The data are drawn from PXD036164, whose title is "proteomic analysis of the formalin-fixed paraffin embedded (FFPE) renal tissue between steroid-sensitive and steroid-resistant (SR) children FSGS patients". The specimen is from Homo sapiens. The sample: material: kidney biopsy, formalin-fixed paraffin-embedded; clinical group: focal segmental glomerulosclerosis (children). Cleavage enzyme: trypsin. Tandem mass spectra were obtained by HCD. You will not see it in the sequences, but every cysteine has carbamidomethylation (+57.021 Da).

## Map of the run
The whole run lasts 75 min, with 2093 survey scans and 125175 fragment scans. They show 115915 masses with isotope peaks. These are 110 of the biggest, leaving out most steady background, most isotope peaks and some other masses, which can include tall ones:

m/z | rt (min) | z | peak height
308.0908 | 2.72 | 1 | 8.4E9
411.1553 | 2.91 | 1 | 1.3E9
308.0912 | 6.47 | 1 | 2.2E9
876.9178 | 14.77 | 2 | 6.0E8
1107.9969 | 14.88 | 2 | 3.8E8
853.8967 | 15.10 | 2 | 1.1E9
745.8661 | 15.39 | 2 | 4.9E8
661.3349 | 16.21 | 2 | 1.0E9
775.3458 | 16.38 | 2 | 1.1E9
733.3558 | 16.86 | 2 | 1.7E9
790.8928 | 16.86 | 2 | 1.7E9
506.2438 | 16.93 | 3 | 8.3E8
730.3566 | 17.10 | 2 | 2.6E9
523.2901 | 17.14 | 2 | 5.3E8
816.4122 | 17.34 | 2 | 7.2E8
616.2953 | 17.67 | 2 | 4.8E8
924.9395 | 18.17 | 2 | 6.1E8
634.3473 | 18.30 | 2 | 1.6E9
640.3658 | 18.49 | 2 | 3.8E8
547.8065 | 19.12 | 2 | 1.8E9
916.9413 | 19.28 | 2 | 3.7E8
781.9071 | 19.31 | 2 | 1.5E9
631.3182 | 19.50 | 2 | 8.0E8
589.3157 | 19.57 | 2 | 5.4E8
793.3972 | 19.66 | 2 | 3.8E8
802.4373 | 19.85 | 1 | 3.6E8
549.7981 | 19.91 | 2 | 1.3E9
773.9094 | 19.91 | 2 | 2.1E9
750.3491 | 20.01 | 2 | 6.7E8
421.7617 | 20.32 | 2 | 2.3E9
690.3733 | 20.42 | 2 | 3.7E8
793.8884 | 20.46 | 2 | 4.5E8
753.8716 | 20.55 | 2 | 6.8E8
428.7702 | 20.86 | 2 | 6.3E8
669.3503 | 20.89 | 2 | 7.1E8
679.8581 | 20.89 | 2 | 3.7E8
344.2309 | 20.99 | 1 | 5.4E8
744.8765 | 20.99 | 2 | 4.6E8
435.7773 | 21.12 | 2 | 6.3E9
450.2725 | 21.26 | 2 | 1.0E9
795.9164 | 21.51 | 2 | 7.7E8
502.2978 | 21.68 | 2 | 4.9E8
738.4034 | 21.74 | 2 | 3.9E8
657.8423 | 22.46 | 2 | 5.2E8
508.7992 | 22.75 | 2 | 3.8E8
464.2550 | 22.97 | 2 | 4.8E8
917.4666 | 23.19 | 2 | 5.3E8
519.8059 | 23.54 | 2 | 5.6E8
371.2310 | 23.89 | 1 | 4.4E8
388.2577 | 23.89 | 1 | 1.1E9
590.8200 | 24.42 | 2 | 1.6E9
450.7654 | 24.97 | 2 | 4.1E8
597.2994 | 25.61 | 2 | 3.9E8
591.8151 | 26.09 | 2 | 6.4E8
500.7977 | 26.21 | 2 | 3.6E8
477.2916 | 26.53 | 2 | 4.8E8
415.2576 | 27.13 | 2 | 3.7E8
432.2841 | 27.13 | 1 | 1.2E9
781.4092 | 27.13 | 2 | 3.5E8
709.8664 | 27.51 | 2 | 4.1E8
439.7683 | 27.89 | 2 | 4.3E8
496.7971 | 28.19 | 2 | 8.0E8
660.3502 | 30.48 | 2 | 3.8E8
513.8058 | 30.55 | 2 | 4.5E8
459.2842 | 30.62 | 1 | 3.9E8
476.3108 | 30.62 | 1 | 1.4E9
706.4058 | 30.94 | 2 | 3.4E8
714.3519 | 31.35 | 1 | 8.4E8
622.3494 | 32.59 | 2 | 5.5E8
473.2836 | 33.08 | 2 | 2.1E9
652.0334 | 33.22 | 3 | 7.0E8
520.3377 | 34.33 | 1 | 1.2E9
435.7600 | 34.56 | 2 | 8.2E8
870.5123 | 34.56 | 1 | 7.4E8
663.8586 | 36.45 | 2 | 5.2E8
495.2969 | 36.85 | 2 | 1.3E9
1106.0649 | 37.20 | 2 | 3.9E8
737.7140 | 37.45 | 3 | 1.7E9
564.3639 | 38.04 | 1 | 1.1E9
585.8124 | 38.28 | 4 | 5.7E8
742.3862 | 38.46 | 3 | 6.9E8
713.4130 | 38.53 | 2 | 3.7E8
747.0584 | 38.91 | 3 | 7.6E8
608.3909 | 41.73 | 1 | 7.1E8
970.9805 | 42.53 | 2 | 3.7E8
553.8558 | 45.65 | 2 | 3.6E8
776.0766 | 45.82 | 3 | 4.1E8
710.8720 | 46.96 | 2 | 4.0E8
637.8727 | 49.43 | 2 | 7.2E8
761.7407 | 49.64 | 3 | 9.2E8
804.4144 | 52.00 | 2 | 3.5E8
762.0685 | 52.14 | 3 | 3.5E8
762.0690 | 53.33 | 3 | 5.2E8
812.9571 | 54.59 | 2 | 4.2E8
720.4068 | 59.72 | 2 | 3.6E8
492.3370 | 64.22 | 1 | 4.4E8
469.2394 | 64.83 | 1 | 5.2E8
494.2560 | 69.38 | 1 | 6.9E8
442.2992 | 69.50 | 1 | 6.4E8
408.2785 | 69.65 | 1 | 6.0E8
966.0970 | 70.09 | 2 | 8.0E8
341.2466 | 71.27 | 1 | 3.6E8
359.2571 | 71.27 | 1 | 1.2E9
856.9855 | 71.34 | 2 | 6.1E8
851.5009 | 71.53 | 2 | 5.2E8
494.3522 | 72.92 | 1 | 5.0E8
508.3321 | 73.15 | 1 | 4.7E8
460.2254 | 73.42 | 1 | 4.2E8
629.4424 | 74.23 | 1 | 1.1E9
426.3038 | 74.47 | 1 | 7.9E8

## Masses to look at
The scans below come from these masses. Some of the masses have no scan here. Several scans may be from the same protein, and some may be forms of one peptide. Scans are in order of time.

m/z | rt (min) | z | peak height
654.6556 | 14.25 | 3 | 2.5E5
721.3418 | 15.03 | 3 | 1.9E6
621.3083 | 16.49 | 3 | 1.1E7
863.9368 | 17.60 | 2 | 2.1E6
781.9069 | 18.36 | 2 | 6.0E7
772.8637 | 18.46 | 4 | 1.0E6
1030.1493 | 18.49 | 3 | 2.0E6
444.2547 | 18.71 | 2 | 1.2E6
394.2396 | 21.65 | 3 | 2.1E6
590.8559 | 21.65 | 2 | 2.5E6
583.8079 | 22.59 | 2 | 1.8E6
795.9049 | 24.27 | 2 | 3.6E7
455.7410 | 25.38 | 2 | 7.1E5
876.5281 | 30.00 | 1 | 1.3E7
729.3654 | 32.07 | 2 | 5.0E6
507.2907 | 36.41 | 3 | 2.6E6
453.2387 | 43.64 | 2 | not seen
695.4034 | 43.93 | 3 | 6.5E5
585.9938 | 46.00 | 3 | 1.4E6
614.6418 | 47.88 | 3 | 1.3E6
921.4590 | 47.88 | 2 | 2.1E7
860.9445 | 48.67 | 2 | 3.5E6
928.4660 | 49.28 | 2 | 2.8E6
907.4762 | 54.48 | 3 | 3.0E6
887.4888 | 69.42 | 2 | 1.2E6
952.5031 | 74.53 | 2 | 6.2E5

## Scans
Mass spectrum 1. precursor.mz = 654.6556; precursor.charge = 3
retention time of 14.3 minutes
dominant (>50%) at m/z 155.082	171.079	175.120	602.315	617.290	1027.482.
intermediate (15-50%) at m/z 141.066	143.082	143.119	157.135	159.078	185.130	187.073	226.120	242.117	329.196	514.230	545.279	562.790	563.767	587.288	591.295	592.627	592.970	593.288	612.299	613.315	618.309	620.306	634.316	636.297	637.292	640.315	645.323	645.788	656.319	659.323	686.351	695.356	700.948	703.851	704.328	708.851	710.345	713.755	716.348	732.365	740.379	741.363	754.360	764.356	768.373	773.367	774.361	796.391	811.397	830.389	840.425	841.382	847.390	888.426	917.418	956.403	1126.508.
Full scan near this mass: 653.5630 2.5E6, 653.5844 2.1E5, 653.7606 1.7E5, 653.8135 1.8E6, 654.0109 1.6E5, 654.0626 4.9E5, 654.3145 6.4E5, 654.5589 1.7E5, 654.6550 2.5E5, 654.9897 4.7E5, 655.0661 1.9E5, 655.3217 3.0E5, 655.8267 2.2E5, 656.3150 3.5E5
Call: GEPGSAGPQGPPGPSGEEGK[Methyl]R
ID confidence: speculative, 20%
Other possibilities: GEPGSAGPQGPPGPSGE[Methyl]EGKR - speculative, 5%; GEPGSAGPQGPPGPSGEE[Methyl]GKR - speculative, 5%
Ions assigned for the first candidate:
y1: 175.120
y15++: 732.365
y19++: 888.426
y11++: 562.790
a2: 159.078
y19+++: 592.627
b2: 187.073
b11-H2O: 917.418
y12++: 591.295
y14++: 703.851
y17++: 811.397

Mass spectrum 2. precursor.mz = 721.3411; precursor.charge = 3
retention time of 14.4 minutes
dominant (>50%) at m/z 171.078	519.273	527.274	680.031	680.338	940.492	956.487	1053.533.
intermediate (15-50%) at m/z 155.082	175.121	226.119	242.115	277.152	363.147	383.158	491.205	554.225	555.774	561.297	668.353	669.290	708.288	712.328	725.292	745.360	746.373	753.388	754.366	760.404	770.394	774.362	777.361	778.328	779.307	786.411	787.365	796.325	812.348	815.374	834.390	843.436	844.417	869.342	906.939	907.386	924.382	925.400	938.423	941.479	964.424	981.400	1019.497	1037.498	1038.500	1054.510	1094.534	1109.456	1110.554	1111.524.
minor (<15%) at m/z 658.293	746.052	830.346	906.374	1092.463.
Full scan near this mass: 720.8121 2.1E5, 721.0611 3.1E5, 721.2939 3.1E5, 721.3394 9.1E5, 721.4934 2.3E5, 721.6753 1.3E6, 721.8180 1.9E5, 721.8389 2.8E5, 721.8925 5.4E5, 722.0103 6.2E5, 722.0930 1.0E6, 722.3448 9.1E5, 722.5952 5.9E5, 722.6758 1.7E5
Call: unidentified

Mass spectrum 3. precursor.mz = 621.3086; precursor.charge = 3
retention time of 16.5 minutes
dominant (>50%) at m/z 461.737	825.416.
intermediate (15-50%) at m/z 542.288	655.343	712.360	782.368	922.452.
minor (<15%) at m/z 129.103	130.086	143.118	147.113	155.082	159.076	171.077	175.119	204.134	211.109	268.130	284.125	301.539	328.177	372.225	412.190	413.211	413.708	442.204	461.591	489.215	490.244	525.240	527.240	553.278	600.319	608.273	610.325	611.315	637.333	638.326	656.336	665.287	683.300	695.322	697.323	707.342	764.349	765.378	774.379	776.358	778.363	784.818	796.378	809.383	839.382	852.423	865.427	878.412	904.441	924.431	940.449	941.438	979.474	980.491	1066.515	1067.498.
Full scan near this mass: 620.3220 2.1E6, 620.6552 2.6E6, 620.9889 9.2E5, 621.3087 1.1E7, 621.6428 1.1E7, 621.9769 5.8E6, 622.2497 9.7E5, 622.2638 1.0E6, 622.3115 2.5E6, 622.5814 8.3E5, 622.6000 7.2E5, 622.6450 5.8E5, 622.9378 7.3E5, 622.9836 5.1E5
Call: TGP[Oxidation]P[Oxidation]GPSGISGPP[Oxidation]GP[Oxidation]P[Oxidation]GPAGK
ID confidence: speculative, 35%
Other possibilities: TGPP[Oxidation]GP[Oxidation]SGISGPP[Oxidation]GP[Oxidation]P[Oxidation]GPAGK - speculative, 35%
Ions assigned for the first candidate:
y9: 825.416
y10++: 461.737
y7: 655.343
y10: 922.452
y8: 712.360
y6: 542.288
y9++: 413.211
y7-NH3: 638.326
b8: 683.300
y7++: 328.177
y12: 1066.515
b11: 940.449
b8-H2O: 665.287
int(GP): 155.082
y1-H2O: 129.103
y11: 979.474
y12-NH3++: 525.240
y2: 204.134
int(GP[Oxidation]): 171.077
b9: 796.378
b2: 159.076
int(GP[Oxidation]P[Oxidation]): 284.125
b9-H2O: 778.363
int(P[Oxidation]GP): 268.130
y1: 147.113
y19++: 852.423
y4: 372.225
y11++: 490.244
y1-NH3: 130.086
int(PP[Oxidation]): 211.109
b7-H2O: 608.273

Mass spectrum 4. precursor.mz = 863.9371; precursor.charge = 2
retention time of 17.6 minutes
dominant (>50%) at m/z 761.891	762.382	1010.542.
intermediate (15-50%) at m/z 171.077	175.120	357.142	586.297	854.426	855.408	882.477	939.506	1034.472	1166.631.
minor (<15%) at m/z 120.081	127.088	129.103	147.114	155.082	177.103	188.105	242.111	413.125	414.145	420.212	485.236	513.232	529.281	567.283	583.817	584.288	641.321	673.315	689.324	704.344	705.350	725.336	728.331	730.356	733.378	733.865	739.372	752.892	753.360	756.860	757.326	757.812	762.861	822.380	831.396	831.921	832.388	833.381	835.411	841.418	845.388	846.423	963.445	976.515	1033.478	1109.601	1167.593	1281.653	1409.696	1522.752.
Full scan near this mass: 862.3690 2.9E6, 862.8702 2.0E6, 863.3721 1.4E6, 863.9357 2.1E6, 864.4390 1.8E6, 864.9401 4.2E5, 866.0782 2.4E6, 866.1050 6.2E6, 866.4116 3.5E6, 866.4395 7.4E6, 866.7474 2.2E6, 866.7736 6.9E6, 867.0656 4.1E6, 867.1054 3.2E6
Call: GFPGSDGLPGPKGAQGER
ID confidence: fair, 75%
Ions assigned:
y16++: 761.891
int(PGSD): 357.142
y1: 175.120
y12: 1166.631
prec-NH3++: 855.408
b13: 1167.593
y13: 1281.653
b13++: 584.288
y12++: 583.817
int(PGS): 242.111
a2: 177.103
y16-H2O++: 752.892
y13++: 641.321
immonium F: 120.081
y17++: 835.411
y16: 1522.752
y16-NH3++: 753.360
y11: 1109.601
y15-H2O++: 704.344

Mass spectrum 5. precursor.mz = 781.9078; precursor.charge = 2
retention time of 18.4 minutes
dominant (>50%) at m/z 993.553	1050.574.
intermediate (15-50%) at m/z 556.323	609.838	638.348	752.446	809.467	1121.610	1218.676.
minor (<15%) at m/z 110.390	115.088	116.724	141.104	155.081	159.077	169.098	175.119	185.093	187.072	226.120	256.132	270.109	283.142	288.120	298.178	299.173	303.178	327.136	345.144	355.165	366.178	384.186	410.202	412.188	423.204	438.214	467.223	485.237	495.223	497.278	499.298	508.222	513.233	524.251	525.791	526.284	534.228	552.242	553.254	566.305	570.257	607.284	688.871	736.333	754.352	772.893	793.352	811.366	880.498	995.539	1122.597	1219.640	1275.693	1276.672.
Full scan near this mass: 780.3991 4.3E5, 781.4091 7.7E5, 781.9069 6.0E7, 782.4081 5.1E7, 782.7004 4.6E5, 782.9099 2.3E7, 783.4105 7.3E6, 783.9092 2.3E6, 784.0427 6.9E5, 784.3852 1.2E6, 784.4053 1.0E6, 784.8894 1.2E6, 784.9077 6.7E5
Call: GETGPSGPVGPAGAVGPR
ID confidence: good, 90%
Ions assigned:
y14++: 609.838
y6: 556.323
y14: 1218.676
y15++: 638.348
y13: 1121.610
int(GPA): 226.120
y10: 880.498
y5: 499.298
b2: 187.072
y1: 175.119
b4-H2O: 327.136
int(GPAG): 283.142
y15: 1275.693
y16++: 688.871
b4: 345.144
a2: 159.077
int(TGP): 256.132
int(AGAV): 299.173
prec-H2O++: 772.893
b3-H2O: 270.109
b3: 288.120

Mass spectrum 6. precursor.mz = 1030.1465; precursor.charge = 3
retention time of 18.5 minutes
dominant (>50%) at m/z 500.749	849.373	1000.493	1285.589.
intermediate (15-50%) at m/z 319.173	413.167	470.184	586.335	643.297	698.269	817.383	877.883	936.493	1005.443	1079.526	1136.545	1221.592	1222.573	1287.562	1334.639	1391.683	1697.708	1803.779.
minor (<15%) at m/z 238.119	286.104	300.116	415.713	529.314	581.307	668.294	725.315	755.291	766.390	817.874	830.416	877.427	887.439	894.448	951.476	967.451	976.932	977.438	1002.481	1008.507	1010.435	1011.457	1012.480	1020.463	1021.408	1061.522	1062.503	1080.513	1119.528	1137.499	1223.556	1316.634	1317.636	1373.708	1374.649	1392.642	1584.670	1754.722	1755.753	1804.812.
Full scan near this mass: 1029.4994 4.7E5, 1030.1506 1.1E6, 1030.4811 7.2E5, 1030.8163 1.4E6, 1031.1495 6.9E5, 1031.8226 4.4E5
Call: GPQGLQGQQGGAGPTGP[Oxidation]P[Oxidation]GEP[Oxidation]GDP[Oxidation]GPM[Oxidation]GPIGSR
ID confidence: tentative, 60%
Other possibilities: GPQGLQGQQGGAGPTGP[Oxidation]P[Oxidation]GEP[Oxidation]GDP[Oxidation]GP[Oxidation]MGPIGSR - speculative, 15%
Ions assigned for the first candidate:
y10: 1000.493
y13: 1285.589
y17++: 849.373
y10++: 500.749
y13++: 643.297
y10-CH4SO: 936.493
y13-CH4SO: 1221.592
int(P[Oxidation]P[Oxidation]GE): 413.167
y18++: 877.883
b12: 1079.526
y6: 586.335
y21++: 1005.443
b16: 1391.683
y17-CH4SO++: 817.383
y3: 319.173
b15: 1334.639
b13: 1136.545
b6: 581.307
b16-NH3: 1374.649
b8: 766.390
y20++ isotope: 977.438
b9: 894.448
y16: 1584.670
b12-NH3: 1062.503
y8: 830.416
int(P[Oxidation]GD): 286.104
b15-NH3: 1317.636
y8++: 415.713
b10: 951.476
b13-NH3: 1119.528
b12-H2O: 1061.522
y20++: 976.932
y5: 529.314
y9: 887.439
b15-H2O: 1316.634
b9-NH3: 877.427

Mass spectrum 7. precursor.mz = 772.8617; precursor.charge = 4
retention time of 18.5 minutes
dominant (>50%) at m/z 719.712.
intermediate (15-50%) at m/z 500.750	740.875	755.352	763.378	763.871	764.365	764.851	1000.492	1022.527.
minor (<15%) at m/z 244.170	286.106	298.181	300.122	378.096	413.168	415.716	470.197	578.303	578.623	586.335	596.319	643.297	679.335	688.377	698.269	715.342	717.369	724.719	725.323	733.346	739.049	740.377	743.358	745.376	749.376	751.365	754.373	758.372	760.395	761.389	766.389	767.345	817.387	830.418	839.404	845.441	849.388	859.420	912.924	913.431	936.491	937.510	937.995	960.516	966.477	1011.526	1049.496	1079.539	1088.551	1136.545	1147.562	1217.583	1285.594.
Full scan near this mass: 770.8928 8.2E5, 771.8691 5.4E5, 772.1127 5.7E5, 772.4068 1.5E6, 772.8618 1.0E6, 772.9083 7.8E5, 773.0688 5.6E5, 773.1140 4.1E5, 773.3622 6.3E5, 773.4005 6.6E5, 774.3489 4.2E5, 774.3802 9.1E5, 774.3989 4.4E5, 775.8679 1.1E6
Call: GPQGLQGQQGGAGPTGP[Oxidation]P[Oxidation]GEP[Oxidation]GDP[Oxidation]GP[Oxidation]MGPIGSR
ID confidence: speculative, 15%
Other possibilities: GPQGLQGQQGGAGPTGP[Oxidation]P[Oxidation]GEP[Oxidation]GDP[Oxidation]GPM[Oxidation]GPIGSR - speculative, 15%
Ions assigned for the first candidate:
y10++: 500.750
y10: 1000.492
int(P[Oxidation]GD): 286.106
y6: 586.335
y17++: 849.388
int(P[Oxidation]P[Oxidation]GE): 413.168
y8++: 415.716
b8: 766.389
b12: 1079.539
y13++: 643.297
y7: 717.369
y8: 830.418
y13: 1285.594
b13: 1136.545
int(P[Oxidation]GE): 300.122

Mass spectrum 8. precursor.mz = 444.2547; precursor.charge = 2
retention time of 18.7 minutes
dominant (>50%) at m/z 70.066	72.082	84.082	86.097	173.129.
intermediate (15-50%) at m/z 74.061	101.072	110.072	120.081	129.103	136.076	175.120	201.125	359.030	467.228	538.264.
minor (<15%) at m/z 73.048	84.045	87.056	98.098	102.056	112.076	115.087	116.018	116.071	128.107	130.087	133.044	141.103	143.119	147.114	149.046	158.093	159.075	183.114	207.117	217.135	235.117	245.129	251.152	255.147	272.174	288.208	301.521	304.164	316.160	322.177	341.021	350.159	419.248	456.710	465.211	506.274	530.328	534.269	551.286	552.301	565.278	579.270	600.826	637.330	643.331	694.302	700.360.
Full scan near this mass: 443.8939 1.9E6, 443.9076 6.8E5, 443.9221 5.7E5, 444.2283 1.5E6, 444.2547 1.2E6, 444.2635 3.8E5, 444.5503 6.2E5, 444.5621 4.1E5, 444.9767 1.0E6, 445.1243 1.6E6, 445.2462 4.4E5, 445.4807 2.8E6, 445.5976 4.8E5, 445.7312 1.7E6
Call: TGAQELLR
ID confidence: good, 85%
Ions assigned:
immonium L/I: 86.097
y1: 175.120
a1: 74.061
immonium Q: 101.072
immonium E-H2O: 84.045
immonium E: 102.056
b2: 159.075
y1-NH3: 158.093
y4: 530.328
y2: 288.208
Looks chimeric with: DPHLACVAYER (3+), giving y2 304.164, y3 467.228, b5 534.269, y4 538.264, y5 637.330, b6 694.302

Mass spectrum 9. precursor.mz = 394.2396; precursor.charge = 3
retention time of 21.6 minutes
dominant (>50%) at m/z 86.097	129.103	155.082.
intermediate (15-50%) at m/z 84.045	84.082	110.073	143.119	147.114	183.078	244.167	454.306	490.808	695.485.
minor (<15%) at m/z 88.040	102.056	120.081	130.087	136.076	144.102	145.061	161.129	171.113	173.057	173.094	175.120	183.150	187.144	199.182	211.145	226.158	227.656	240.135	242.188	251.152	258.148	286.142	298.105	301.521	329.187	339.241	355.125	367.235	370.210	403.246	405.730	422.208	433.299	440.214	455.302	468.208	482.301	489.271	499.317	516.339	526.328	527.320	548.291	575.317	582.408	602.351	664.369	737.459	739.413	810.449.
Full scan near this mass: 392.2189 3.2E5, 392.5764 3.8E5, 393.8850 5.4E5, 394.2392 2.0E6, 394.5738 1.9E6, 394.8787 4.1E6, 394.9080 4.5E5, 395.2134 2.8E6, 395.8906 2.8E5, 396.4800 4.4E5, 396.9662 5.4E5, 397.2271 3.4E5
Call: EADGILKPLPK
ID confidence: firm, 99%
Ions assigned:
immonium L/I: 86.097
y1-H2O: 129.103
y2: 244.167
immonium K-NH3: 84.082
y4: 454.306
immonium E-H2O: 84.045
y9++: 490.808
b2-H2O: 183.078
y1: 147.114
y6: 695.485
int(GI-CO): 143.119
y8++: 433.299
int(DGI): 286.142
y2-H2O: 226.158
y1-NH3: 130.087
y5: 582.408
b4-H2O: 355.125
a1: 102.056
int(LK): 242.188
immonium D: 88.040
y3-H2O: 339.241
int(GI): 171.113
y9-NH3++: 482.301
b5-H2O: 468.208
b3-H2O: 298.105
int(PL): 211.145
y10++: 526.328
a2: 173.094
int(DG): 173.057
int(DG-CO): 145.061
int(PL-CO): 183.150
y4++: 227.656

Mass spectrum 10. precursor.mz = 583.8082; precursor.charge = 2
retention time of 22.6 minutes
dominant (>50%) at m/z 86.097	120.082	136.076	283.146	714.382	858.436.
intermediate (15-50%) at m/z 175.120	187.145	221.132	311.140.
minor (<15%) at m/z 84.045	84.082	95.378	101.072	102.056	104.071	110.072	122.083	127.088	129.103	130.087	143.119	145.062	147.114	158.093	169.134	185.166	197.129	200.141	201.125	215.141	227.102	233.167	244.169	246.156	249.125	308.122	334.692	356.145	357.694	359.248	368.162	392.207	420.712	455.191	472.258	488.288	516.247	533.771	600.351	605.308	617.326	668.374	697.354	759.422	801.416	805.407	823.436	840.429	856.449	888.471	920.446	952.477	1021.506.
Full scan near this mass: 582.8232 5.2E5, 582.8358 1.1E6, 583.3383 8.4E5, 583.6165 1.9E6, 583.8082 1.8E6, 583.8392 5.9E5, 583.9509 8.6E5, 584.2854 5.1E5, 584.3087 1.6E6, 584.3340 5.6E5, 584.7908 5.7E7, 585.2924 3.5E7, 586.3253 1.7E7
Call: TIEDTLM[Oxidation]TVK
ID confidence: good, 90%
Ions assigned:
immonium L/I: 86.097
a2: 187.145
immonium K-NH3: 84.082
y1-H2O: 129.103
b2: 215.141
y1: 147.114
immonium E: 102.056
immonium E-H2O: 84.045
y8-CH4SO: 888.471
y8: 952.477
y1-NH3: 130.087
y7-H2O: 805.407
b2-H2O: 197.129
y7: 823.436
y7-CH4SO: 759.422
Looks chimeric with: FYGSPEELAR (2+), giving y1 175.120, y2 246.156, b2 311.140, b3 368.162, b4 455.191, y5 617.326, y6 714.382, y8 858.436

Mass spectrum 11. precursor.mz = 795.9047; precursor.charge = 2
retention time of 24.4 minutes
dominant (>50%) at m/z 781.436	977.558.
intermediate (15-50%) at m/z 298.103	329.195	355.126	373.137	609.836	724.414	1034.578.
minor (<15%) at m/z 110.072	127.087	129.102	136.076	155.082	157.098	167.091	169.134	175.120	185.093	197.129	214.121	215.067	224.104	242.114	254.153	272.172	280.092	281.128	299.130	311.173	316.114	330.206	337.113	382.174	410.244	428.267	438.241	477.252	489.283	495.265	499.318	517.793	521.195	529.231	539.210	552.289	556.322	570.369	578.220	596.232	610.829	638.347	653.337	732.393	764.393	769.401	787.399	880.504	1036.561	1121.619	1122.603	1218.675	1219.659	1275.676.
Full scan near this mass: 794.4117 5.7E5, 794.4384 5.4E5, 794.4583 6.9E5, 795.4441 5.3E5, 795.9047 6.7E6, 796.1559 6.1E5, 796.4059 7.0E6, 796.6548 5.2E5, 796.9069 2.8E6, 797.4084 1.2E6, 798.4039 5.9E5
Compared with scan 5, this peptide measures about 27.99 Da heavier. The peaks in common include that scan's y1, y6, y10, y13, y14, y14++, y15 and y15++. Moved by the same mass: scan 5's b2 to 215.067, b3 to 316.114, b4 to 373.137.
Call: [Formyl]-GETGPSGPVGPAGAVGPR
ID confidence: fair, 80%
Ions assigned:
y9: 781.436
y11: 977.558
y8: 724.414
b4-H2O: 355.126
y12: 1034.578
y3: 329.195
b3-H2O: 298.103
y14++: 609.836
b4: 373.137
y14: 1218.675
b7-H2O: 596.232
int(GPS-H2O): 224.104
y6: 556.322
int(GPS): 242.114
b6-H2O: 539.210
y15++: 638.347
y13: 1121.619
y11++: 489.283
y1: 175.120
y12++: 517.793
y10: 880.504
int(GP): 155.082
int(PV-CO): 169.134
int(VG): 157.098
y4: 428.267
int(PS): 185.093
y2: 272.172
int(GP-CO): 127.087
b3: 316.114
int(GPV): 254.153
int(VG-CO): 129.102
b2: 215.067
int(PV): 197.129
y15: 1275.676
int(GPVG): 311.173

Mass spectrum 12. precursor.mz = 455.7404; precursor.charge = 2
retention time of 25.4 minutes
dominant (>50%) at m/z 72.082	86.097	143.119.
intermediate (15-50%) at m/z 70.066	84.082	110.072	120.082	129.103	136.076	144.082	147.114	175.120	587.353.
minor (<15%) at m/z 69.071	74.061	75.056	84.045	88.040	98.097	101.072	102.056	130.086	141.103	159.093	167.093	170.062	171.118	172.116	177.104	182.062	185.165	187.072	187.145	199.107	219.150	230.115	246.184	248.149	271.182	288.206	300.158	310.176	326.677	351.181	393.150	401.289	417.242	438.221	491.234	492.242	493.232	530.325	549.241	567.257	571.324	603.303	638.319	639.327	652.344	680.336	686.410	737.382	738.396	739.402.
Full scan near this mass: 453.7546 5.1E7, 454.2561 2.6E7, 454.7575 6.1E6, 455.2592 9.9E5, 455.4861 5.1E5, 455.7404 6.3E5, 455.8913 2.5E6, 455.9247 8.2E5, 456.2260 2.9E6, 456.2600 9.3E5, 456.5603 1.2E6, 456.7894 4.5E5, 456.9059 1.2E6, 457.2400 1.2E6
Call: no confident match

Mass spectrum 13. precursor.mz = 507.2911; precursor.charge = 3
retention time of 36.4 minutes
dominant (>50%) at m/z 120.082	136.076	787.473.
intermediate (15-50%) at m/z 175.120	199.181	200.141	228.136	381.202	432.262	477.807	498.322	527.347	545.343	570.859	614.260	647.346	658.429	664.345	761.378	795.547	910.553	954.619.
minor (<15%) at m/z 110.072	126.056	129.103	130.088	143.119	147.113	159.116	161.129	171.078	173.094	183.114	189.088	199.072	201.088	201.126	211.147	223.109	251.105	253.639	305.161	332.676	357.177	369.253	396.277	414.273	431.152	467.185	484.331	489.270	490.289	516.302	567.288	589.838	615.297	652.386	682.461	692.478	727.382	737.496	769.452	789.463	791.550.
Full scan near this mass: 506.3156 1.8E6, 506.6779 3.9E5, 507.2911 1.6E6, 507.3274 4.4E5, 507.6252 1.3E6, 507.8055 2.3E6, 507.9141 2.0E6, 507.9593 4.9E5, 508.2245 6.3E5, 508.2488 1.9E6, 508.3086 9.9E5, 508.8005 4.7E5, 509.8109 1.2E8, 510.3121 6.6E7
Call: LIDFLESGK[Methyl]TNLR
ID confidence: speculative, 35%
Ions assigned:
immonium F: 120.082
y1: 175.120
y11++: 647.346
a2: 199.181
b4: 489.270
y9++: 516.302
y10++: 589.838
y7: 789.463

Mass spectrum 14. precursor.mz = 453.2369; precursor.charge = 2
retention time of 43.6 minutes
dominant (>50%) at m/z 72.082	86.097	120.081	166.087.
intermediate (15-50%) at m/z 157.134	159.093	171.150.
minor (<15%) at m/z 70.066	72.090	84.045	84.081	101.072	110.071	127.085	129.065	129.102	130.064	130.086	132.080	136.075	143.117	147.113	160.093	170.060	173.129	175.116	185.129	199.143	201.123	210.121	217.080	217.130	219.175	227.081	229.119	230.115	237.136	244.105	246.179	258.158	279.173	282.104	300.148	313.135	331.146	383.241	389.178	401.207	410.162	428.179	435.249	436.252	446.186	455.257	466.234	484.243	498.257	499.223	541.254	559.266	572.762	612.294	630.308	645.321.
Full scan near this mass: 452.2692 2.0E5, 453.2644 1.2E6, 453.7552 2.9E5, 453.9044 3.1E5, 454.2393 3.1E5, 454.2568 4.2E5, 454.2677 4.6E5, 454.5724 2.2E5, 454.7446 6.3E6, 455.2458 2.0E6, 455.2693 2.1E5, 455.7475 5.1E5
Call: VTAETQEK
ID confidence: good, 90%
Ions assigned:
immonium V: 72.082
y1: 147.113
immonium Q: 101.072
immonium E-H2O: 84.045
a2: 173.129
b5-H2O: 484.243
y1-H2O: 129.102
b4: 401.207
immonium K-NH3: 84.081
y1-NH3: 130.086
b6-H2O: 612.294
b2: 201.123
b6: 630.308

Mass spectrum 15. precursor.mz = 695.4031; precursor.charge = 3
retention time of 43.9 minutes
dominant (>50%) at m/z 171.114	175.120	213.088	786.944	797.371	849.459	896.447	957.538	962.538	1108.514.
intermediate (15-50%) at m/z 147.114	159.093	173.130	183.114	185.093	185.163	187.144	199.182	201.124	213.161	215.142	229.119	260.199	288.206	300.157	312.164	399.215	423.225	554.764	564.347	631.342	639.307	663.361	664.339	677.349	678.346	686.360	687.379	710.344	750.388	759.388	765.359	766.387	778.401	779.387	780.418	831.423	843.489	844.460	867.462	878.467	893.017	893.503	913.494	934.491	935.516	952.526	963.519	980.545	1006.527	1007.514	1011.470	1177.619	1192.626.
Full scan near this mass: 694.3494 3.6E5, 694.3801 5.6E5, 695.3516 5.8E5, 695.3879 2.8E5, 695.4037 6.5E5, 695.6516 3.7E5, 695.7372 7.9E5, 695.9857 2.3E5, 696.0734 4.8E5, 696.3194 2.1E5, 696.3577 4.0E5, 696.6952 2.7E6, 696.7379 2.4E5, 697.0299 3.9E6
Call: AVEVLPK[Dimethyl]AGALNSNDAFVLK
ID confidence: speculative, 35%
Ions assigned:
b2: 171.114
y18++: 957.538
y15++: 786.944
y1: 147.114
b3: 300.157
y16++: 843.489
y2: 260.199
y9: 1007.514
y17++: 893.017

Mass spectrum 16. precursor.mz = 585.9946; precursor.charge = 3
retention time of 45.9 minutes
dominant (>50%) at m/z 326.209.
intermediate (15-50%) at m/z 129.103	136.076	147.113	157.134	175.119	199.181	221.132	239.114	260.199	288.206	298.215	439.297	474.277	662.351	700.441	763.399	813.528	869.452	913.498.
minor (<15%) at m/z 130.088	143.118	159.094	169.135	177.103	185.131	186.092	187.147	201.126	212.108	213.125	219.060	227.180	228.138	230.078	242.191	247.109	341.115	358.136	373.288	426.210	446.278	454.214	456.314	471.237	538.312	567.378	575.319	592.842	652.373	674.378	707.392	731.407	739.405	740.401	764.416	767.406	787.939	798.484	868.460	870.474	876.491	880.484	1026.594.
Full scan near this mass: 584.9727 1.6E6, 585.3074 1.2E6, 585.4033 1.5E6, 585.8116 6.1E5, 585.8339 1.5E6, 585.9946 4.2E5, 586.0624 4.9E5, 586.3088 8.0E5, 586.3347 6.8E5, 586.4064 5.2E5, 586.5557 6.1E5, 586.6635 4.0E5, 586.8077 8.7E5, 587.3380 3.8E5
Call: KIAEETAVAQRPGGATR with an M+1 precursor
ID confidence: tentative, 50%
Ions assigned:
b9: 913.498
y1: 175.119
b15-H2O++: 731.407
b2: 242.191
b15++: 740.401
b4-NH3++: 213.125

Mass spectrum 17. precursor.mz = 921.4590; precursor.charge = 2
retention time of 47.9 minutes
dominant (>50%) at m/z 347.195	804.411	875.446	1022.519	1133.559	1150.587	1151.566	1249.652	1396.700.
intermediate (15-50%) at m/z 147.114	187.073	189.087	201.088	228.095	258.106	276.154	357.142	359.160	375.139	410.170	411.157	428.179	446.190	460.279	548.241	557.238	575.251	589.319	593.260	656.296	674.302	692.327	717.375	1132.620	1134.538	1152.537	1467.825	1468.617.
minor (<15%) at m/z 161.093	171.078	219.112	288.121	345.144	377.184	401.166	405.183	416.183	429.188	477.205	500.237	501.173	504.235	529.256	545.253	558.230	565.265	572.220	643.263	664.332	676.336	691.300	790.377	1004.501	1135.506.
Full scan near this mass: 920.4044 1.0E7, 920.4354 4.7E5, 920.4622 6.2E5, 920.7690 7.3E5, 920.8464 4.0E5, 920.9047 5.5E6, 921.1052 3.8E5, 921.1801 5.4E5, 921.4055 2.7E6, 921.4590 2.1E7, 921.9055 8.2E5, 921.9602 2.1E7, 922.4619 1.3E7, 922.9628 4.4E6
Call: STGEAFVQFASQEIAEK
ID confidence: firm, 99%
Ions assigned:
y10: 1150.587
y9: 1022.519
y11: 1249.652
y8: 875.446
y7: 804.411
y10-NH3: 1133.559
y3: 347.195
y12: 1396.700
b5-H2O: 428.179
b6-H2O: 575.251
y4: 460.279
b6: 593.260
b5: 446.190
y5: 589.319
int(GE): 187.073
b3-H2O: 228.095
b2: 189.087
b4-H2O: 357.142
y1: 147.114
b7: 692.327
int(TGEA): 359.160
y2: 276.154
int(EA): 201.088
y6: 717.375
a6: 565.265
int(TGE): 288.121
a2: 161.093
b2-H2O: 171.078
int(AF): 219.112
y9-H2O: 1004.501
int(SQE): 345.144
a7: 664.332
y14-NH3++: 790.377

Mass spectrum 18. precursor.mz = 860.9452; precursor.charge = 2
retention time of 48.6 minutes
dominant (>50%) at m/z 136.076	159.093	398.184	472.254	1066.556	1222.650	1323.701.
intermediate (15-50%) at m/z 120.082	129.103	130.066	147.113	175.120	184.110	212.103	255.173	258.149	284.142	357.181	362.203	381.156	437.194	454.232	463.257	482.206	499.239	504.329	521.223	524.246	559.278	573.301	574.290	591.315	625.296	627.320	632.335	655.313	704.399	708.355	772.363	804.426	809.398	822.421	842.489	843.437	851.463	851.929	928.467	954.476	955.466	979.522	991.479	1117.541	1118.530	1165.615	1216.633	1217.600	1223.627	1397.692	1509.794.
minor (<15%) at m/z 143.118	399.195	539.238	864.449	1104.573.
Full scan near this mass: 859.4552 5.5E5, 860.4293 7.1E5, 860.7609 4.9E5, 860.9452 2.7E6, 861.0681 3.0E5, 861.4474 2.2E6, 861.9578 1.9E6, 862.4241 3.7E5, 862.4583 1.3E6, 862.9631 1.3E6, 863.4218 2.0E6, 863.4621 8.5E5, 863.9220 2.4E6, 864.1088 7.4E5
Call: NPWTGVSQFLQTSQK
ID confidence: firm, 99%
Ions assigned:
y9: 1066.556
y11: 1222.650
y12: 1323.701
immonium W: 159.093
b3: 398.184
y7: 851.463
y4: 463.257
b3-NH3: 381.156
y5: 591.315
y6: 704.399
immonium F: 120.082
y3: 362.203
y1: 147.113
y1-H2O: 129.103
b2: 212.103
int(PW): 284.142
b6: 655.313
y8: 979.522
a2: 184.110
y10: 1165.615
b4-NH3: 482.206
y13: 1509.794
prec-H2O++: 851.929
b4: 499.239
y5-NH3: 574.290
y5-H2O: 573.301
y2-NH3: 258.149

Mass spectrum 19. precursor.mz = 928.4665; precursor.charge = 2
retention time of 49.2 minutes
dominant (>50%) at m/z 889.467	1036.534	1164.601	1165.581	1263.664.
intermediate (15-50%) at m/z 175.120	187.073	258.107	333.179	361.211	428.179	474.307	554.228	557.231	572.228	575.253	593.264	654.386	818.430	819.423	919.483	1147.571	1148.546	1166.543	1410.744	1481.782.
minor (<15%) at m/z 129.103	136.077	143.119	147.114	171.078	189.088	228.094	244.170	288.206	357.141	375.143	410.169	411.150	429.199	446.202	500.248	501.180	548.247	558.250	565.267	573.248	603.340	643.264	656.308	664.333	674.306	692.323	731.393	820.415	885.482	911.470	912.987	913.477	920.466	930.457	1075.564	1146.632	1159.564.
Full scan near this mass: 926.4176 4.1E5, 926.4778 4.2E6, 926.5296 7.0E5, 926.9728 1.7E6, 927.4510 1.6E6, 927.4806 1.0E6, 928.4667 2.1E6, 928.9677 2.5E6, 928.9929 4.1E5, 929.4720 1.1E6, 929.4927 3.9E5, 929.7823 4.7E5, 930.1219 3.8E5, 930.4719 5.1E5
Relative to scan 17, this peptide measures about 14.02 Da heavier. Shared peaks include that scan's b2, b6, b7 and y1. Shifted by that mass: that scan's y3 to 361.211, y5 to 603.340, y6 to 731.393, y7 to 818.430, y8 to 889.467.
Call: STGEAFVQFASQEIAE[Methyl]K
ID confidence: good, 85%
Ions assigned:
y10: 1164.601
y9: 1036.534
y11: 1263.664
y8: 889.467
y7: 818.430
y12: 1410.744
y10-NH3: 1147.571
b5-H2O: 428.179
y3: 361.211
b6-H2O: 575.253
b6: 593.264
y13: 1481.782
int(GE): 187.073
b7: 692.323
y1: 147.114
y5: 603.340
b7-H2O: 674.306
b3-H2O: 228.094
b4-H2O: 357.141
y6: 731.393
a6: 565.267
y1-H2O: 129.103
b2: 189.088
a7: 664.333
b2-H2O: 171.078

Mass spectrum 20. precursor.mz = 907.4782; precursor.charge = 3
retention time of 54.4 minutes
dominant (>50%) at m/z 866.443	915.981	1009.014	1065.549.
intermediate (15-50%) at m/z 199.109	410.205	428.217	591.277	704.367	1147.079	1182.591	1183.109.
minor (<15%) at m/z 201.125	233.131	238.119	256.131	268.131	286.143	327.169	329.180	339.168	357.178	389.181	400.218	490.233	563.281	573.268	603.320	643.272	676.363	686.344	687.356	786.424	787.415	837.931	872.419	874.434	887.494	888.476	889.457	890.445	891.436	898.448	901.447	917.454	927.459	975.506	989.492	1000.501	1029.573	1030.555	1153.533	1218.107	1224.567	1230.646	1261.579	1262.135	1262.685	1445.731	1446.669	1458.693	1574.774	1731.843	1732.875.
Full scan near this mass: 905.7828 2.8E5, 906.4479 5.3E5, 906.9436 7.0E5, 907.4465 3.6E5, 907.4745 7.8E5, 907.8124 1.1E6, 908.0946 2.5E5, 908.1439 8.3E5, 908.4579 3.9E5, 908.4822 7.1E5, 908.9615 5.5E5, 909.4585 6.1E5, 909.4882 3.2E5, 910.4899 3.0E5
Call: TPSAAYLWVGTGASEAEK[Methyl]TGAQELLR
ID confidence: speculative, 25%
Other possibilities: TPSAAYLWVGTGASEAE[Methyl]KTGAQELLR - speculative, 10%; TPSAAYLWVGTGASE[Methyl]AEKTGAQELLR - speculative, 5%
Ions assigned for the first candidate:
y19++: 1009.014
y17++: 866.443
y20++: 1065.549
y18++: 915.981
y21++: 1147.079
y22++: 1182.591
b5: 428.217
b6: 591.277
b2: 199.109
b7: 704.367
b5-H2O: 410.205
y8: 887.494
b6-H2O: 573.268
y15++: 787.415
b4: 357.178
b7-H2O: 686.344
b8: 890.445
int(PSAA): 327.169
b4-H2O: 339.168
b3: 286.143
y16++: 837.931
a6: 563.281
b18++: 917.454
y19-NH3++: 1000.501
y13: 1445.731
b9: 989.492
a7: 676.363
b8-H2O: 872.419
prec-H2O+++: 901.447
a5: 400.218
int(PSA): 256.131
int(PSAAY): 490.233
b3-H2O: 268.131
a4: 329.180
int(PSA-H2O): 238.119

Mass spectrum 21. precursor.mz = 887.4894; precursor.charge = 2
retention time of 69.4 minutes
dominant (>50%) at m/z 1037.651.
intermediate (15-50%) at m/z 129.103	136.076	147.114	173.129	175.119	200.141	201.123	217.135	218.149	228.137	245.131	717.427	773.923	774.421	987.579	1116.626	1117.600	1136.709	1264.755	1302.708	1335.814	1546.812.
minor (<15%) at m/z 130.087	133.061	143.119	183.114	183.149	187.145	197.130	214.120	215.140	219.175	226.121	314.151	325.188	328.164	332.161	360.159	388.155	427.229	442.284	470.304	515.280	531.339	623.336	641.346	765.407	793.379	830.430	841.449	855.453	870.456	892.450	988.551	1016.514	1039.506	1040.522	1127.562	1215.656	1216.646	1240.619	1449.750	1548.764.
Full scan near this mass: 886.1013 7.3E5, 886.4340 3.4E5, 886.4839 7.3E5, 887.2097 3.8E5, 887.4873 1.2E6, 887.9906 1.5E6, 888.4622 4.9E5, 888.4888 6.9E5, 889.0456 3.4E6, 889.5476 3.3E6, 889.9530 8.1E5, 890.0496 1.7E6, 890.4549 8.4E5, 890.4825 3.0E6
Call: NLPFSVENK[Formyl]WSLLAK
ID confidence: good, 85%
Ions assigned:
a2: 200.141
y13++ isotope: 774.421
y11: 1302.708
y13++: 773.923
y9: 1116.626
y1-H2O: 129.103
y1: 147.114
y6: 717.427
y2: 218.149
b2: 228.137
y8: 987.579
y2-NH3: 201.123
y13: 1546.812
int(PFS): 332.161
int(PFS-H2O): 314.151
y10: 1215.656
y1-NH3: 130.087
b9-H2O: 1039.506
b3: 325.188
y12: 1449.750
y13-NH3++: 765.407
b9-NH3: 1040.522

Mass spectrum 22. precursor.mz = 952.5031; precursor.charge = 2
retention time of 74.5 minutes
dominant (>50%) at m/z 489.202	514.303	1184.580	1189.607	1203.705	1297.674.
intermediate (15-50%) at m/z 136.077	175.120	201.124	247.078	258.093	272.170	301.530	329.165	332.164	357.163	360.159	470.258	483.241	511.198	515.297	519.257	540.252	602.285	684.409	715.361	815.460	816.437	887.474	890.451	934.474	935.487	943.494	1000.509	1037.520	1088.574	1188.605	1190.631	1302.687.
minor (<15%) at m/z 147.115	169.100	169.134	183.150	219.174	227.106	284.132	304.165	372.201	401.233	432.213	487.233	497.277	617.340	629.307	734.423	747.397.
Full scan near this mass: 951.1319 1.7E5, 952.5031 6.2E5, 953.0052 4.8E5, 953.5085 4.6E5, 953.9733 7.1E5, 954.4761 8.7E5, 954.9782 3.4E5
Call: [Formyl]-M[Oxidation]ALELLTQEFGIPIER
ID confidence: good, 90%
Ions assigned:
y4: 514.303
y10: 1189.607
b4: 489.202
b5: 602.285
b3: 360.159
b2: 247.078
y1: 175.120
a3: 332.164
b6: 715.361
y6: 684.409
y11: 1302.687
prec-H2O++: 943.494
y9: 1088.574
y2: 304.165
y4-NH3: 497.277

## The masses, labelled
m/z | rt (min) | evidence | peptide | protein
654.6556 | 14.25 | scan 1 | GEPGSAGPQGPPGPSGEEGK[Methyl]R (only a guess) | COL1A2, if the peptide is right
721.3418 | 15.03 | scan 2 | no label | -
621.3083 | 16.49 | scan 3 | TGP[Oxidation]P[Oxidation]GPSGISGPP[Oxidation]GP[Oxidation]P[Oxidation]GPAGK (only a guess) | COL1A2, if the peptide is right
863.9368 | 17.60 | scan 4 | GFPGSDGLPGPKGAQGER (uncertain) | COL5A2, if the peptide is right
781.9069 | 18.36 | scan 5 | GETGPSGPVGPAGAVGPR | COL1A2
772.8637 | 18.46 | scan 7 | GPQGLQGQQGGAGPTGP[Oxidation]P[Oxidation]GEP[Oxidation]GDP[Oxidation]GP[Oxidation]MGPIGSR (only a guess) | COL5A2, if the peptide is right
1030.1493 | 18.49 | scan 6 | GPQGLQGQQGGAGPTGP[Oxidation]P[Oxidation]GEP[Oxidation]GDP[Oxidation]GPM[Oxidation]GPIGSR (uncertain) | COL5A2, if the peptide is right
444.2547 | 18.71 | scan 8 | TGAQELLR | GSN
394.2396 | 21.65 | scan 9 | EADGILKPLPK | AARS1
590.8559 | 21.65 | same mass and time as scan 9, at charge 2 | EADGILKPLPK | AARS1
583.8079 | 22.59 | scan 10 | TIEDTLM[Oxidation]TVK | ARFIP1
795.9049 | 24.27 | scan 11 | [Formyl]-GETGPSGPVGPAGAVGPR (uncertain) | COL1A2, if the peptide is right
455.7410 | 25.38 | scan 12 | no label | -
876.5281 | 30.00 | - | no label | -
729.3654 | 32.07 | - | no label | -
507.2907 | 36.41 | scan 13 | LIDFLESGK[Methyl]TNLR (only a guess) | DDX17, if the peptide is right
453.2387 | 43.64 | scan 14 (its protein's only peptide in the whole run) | VTAETQEK | GOLGA1 (rests on one peptide)
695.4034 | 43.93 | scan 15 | AVEVLPK[Dimethyl]AGALNSNDAFVLK (only a guess) | GSN, if the peptide is right
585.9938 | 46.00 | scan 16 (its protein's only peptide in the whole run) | KIAEETAVAQRPGGATR with an M+1 precursor (uncertain) | GOLGA1, if the peptide is right (rests on one peptide)
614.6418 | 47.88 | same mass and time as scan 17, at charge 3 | STGEAFVQFASQEIAEK | HNRNPH1 (or a close relative)
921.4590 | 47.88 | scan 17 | STGEAFVQFASQEIAEK | HNRNPH1 (or a close relative)
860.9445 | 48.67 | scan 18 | NPWTGVSQFLQTSQK | PCYT2
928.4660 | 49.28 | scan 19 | STGEAFVQFASQEIAE[Methyl]K | HNRNPH1 (or a close relative)
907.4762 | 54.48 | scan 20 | TPSAAYLWVGTGASEAEK[Methyl]TGAQELLR (only a guess) | GSN, if the peptide is right
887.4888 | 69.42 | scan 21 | NLPFSVENK[Formyl]WSLLAK | COX7C
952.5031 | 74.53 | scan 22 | [Formyl]-M[Oxidation]ALELLTQEFGIPIER | AARS1

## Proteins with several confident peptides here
- Scans 9 and 22: 2 peptides of Alanine--tRNA ligase, cytoplasmic (AARS1, P49588). These scans cover residues 117-132 and 225-235 of its 968 residues.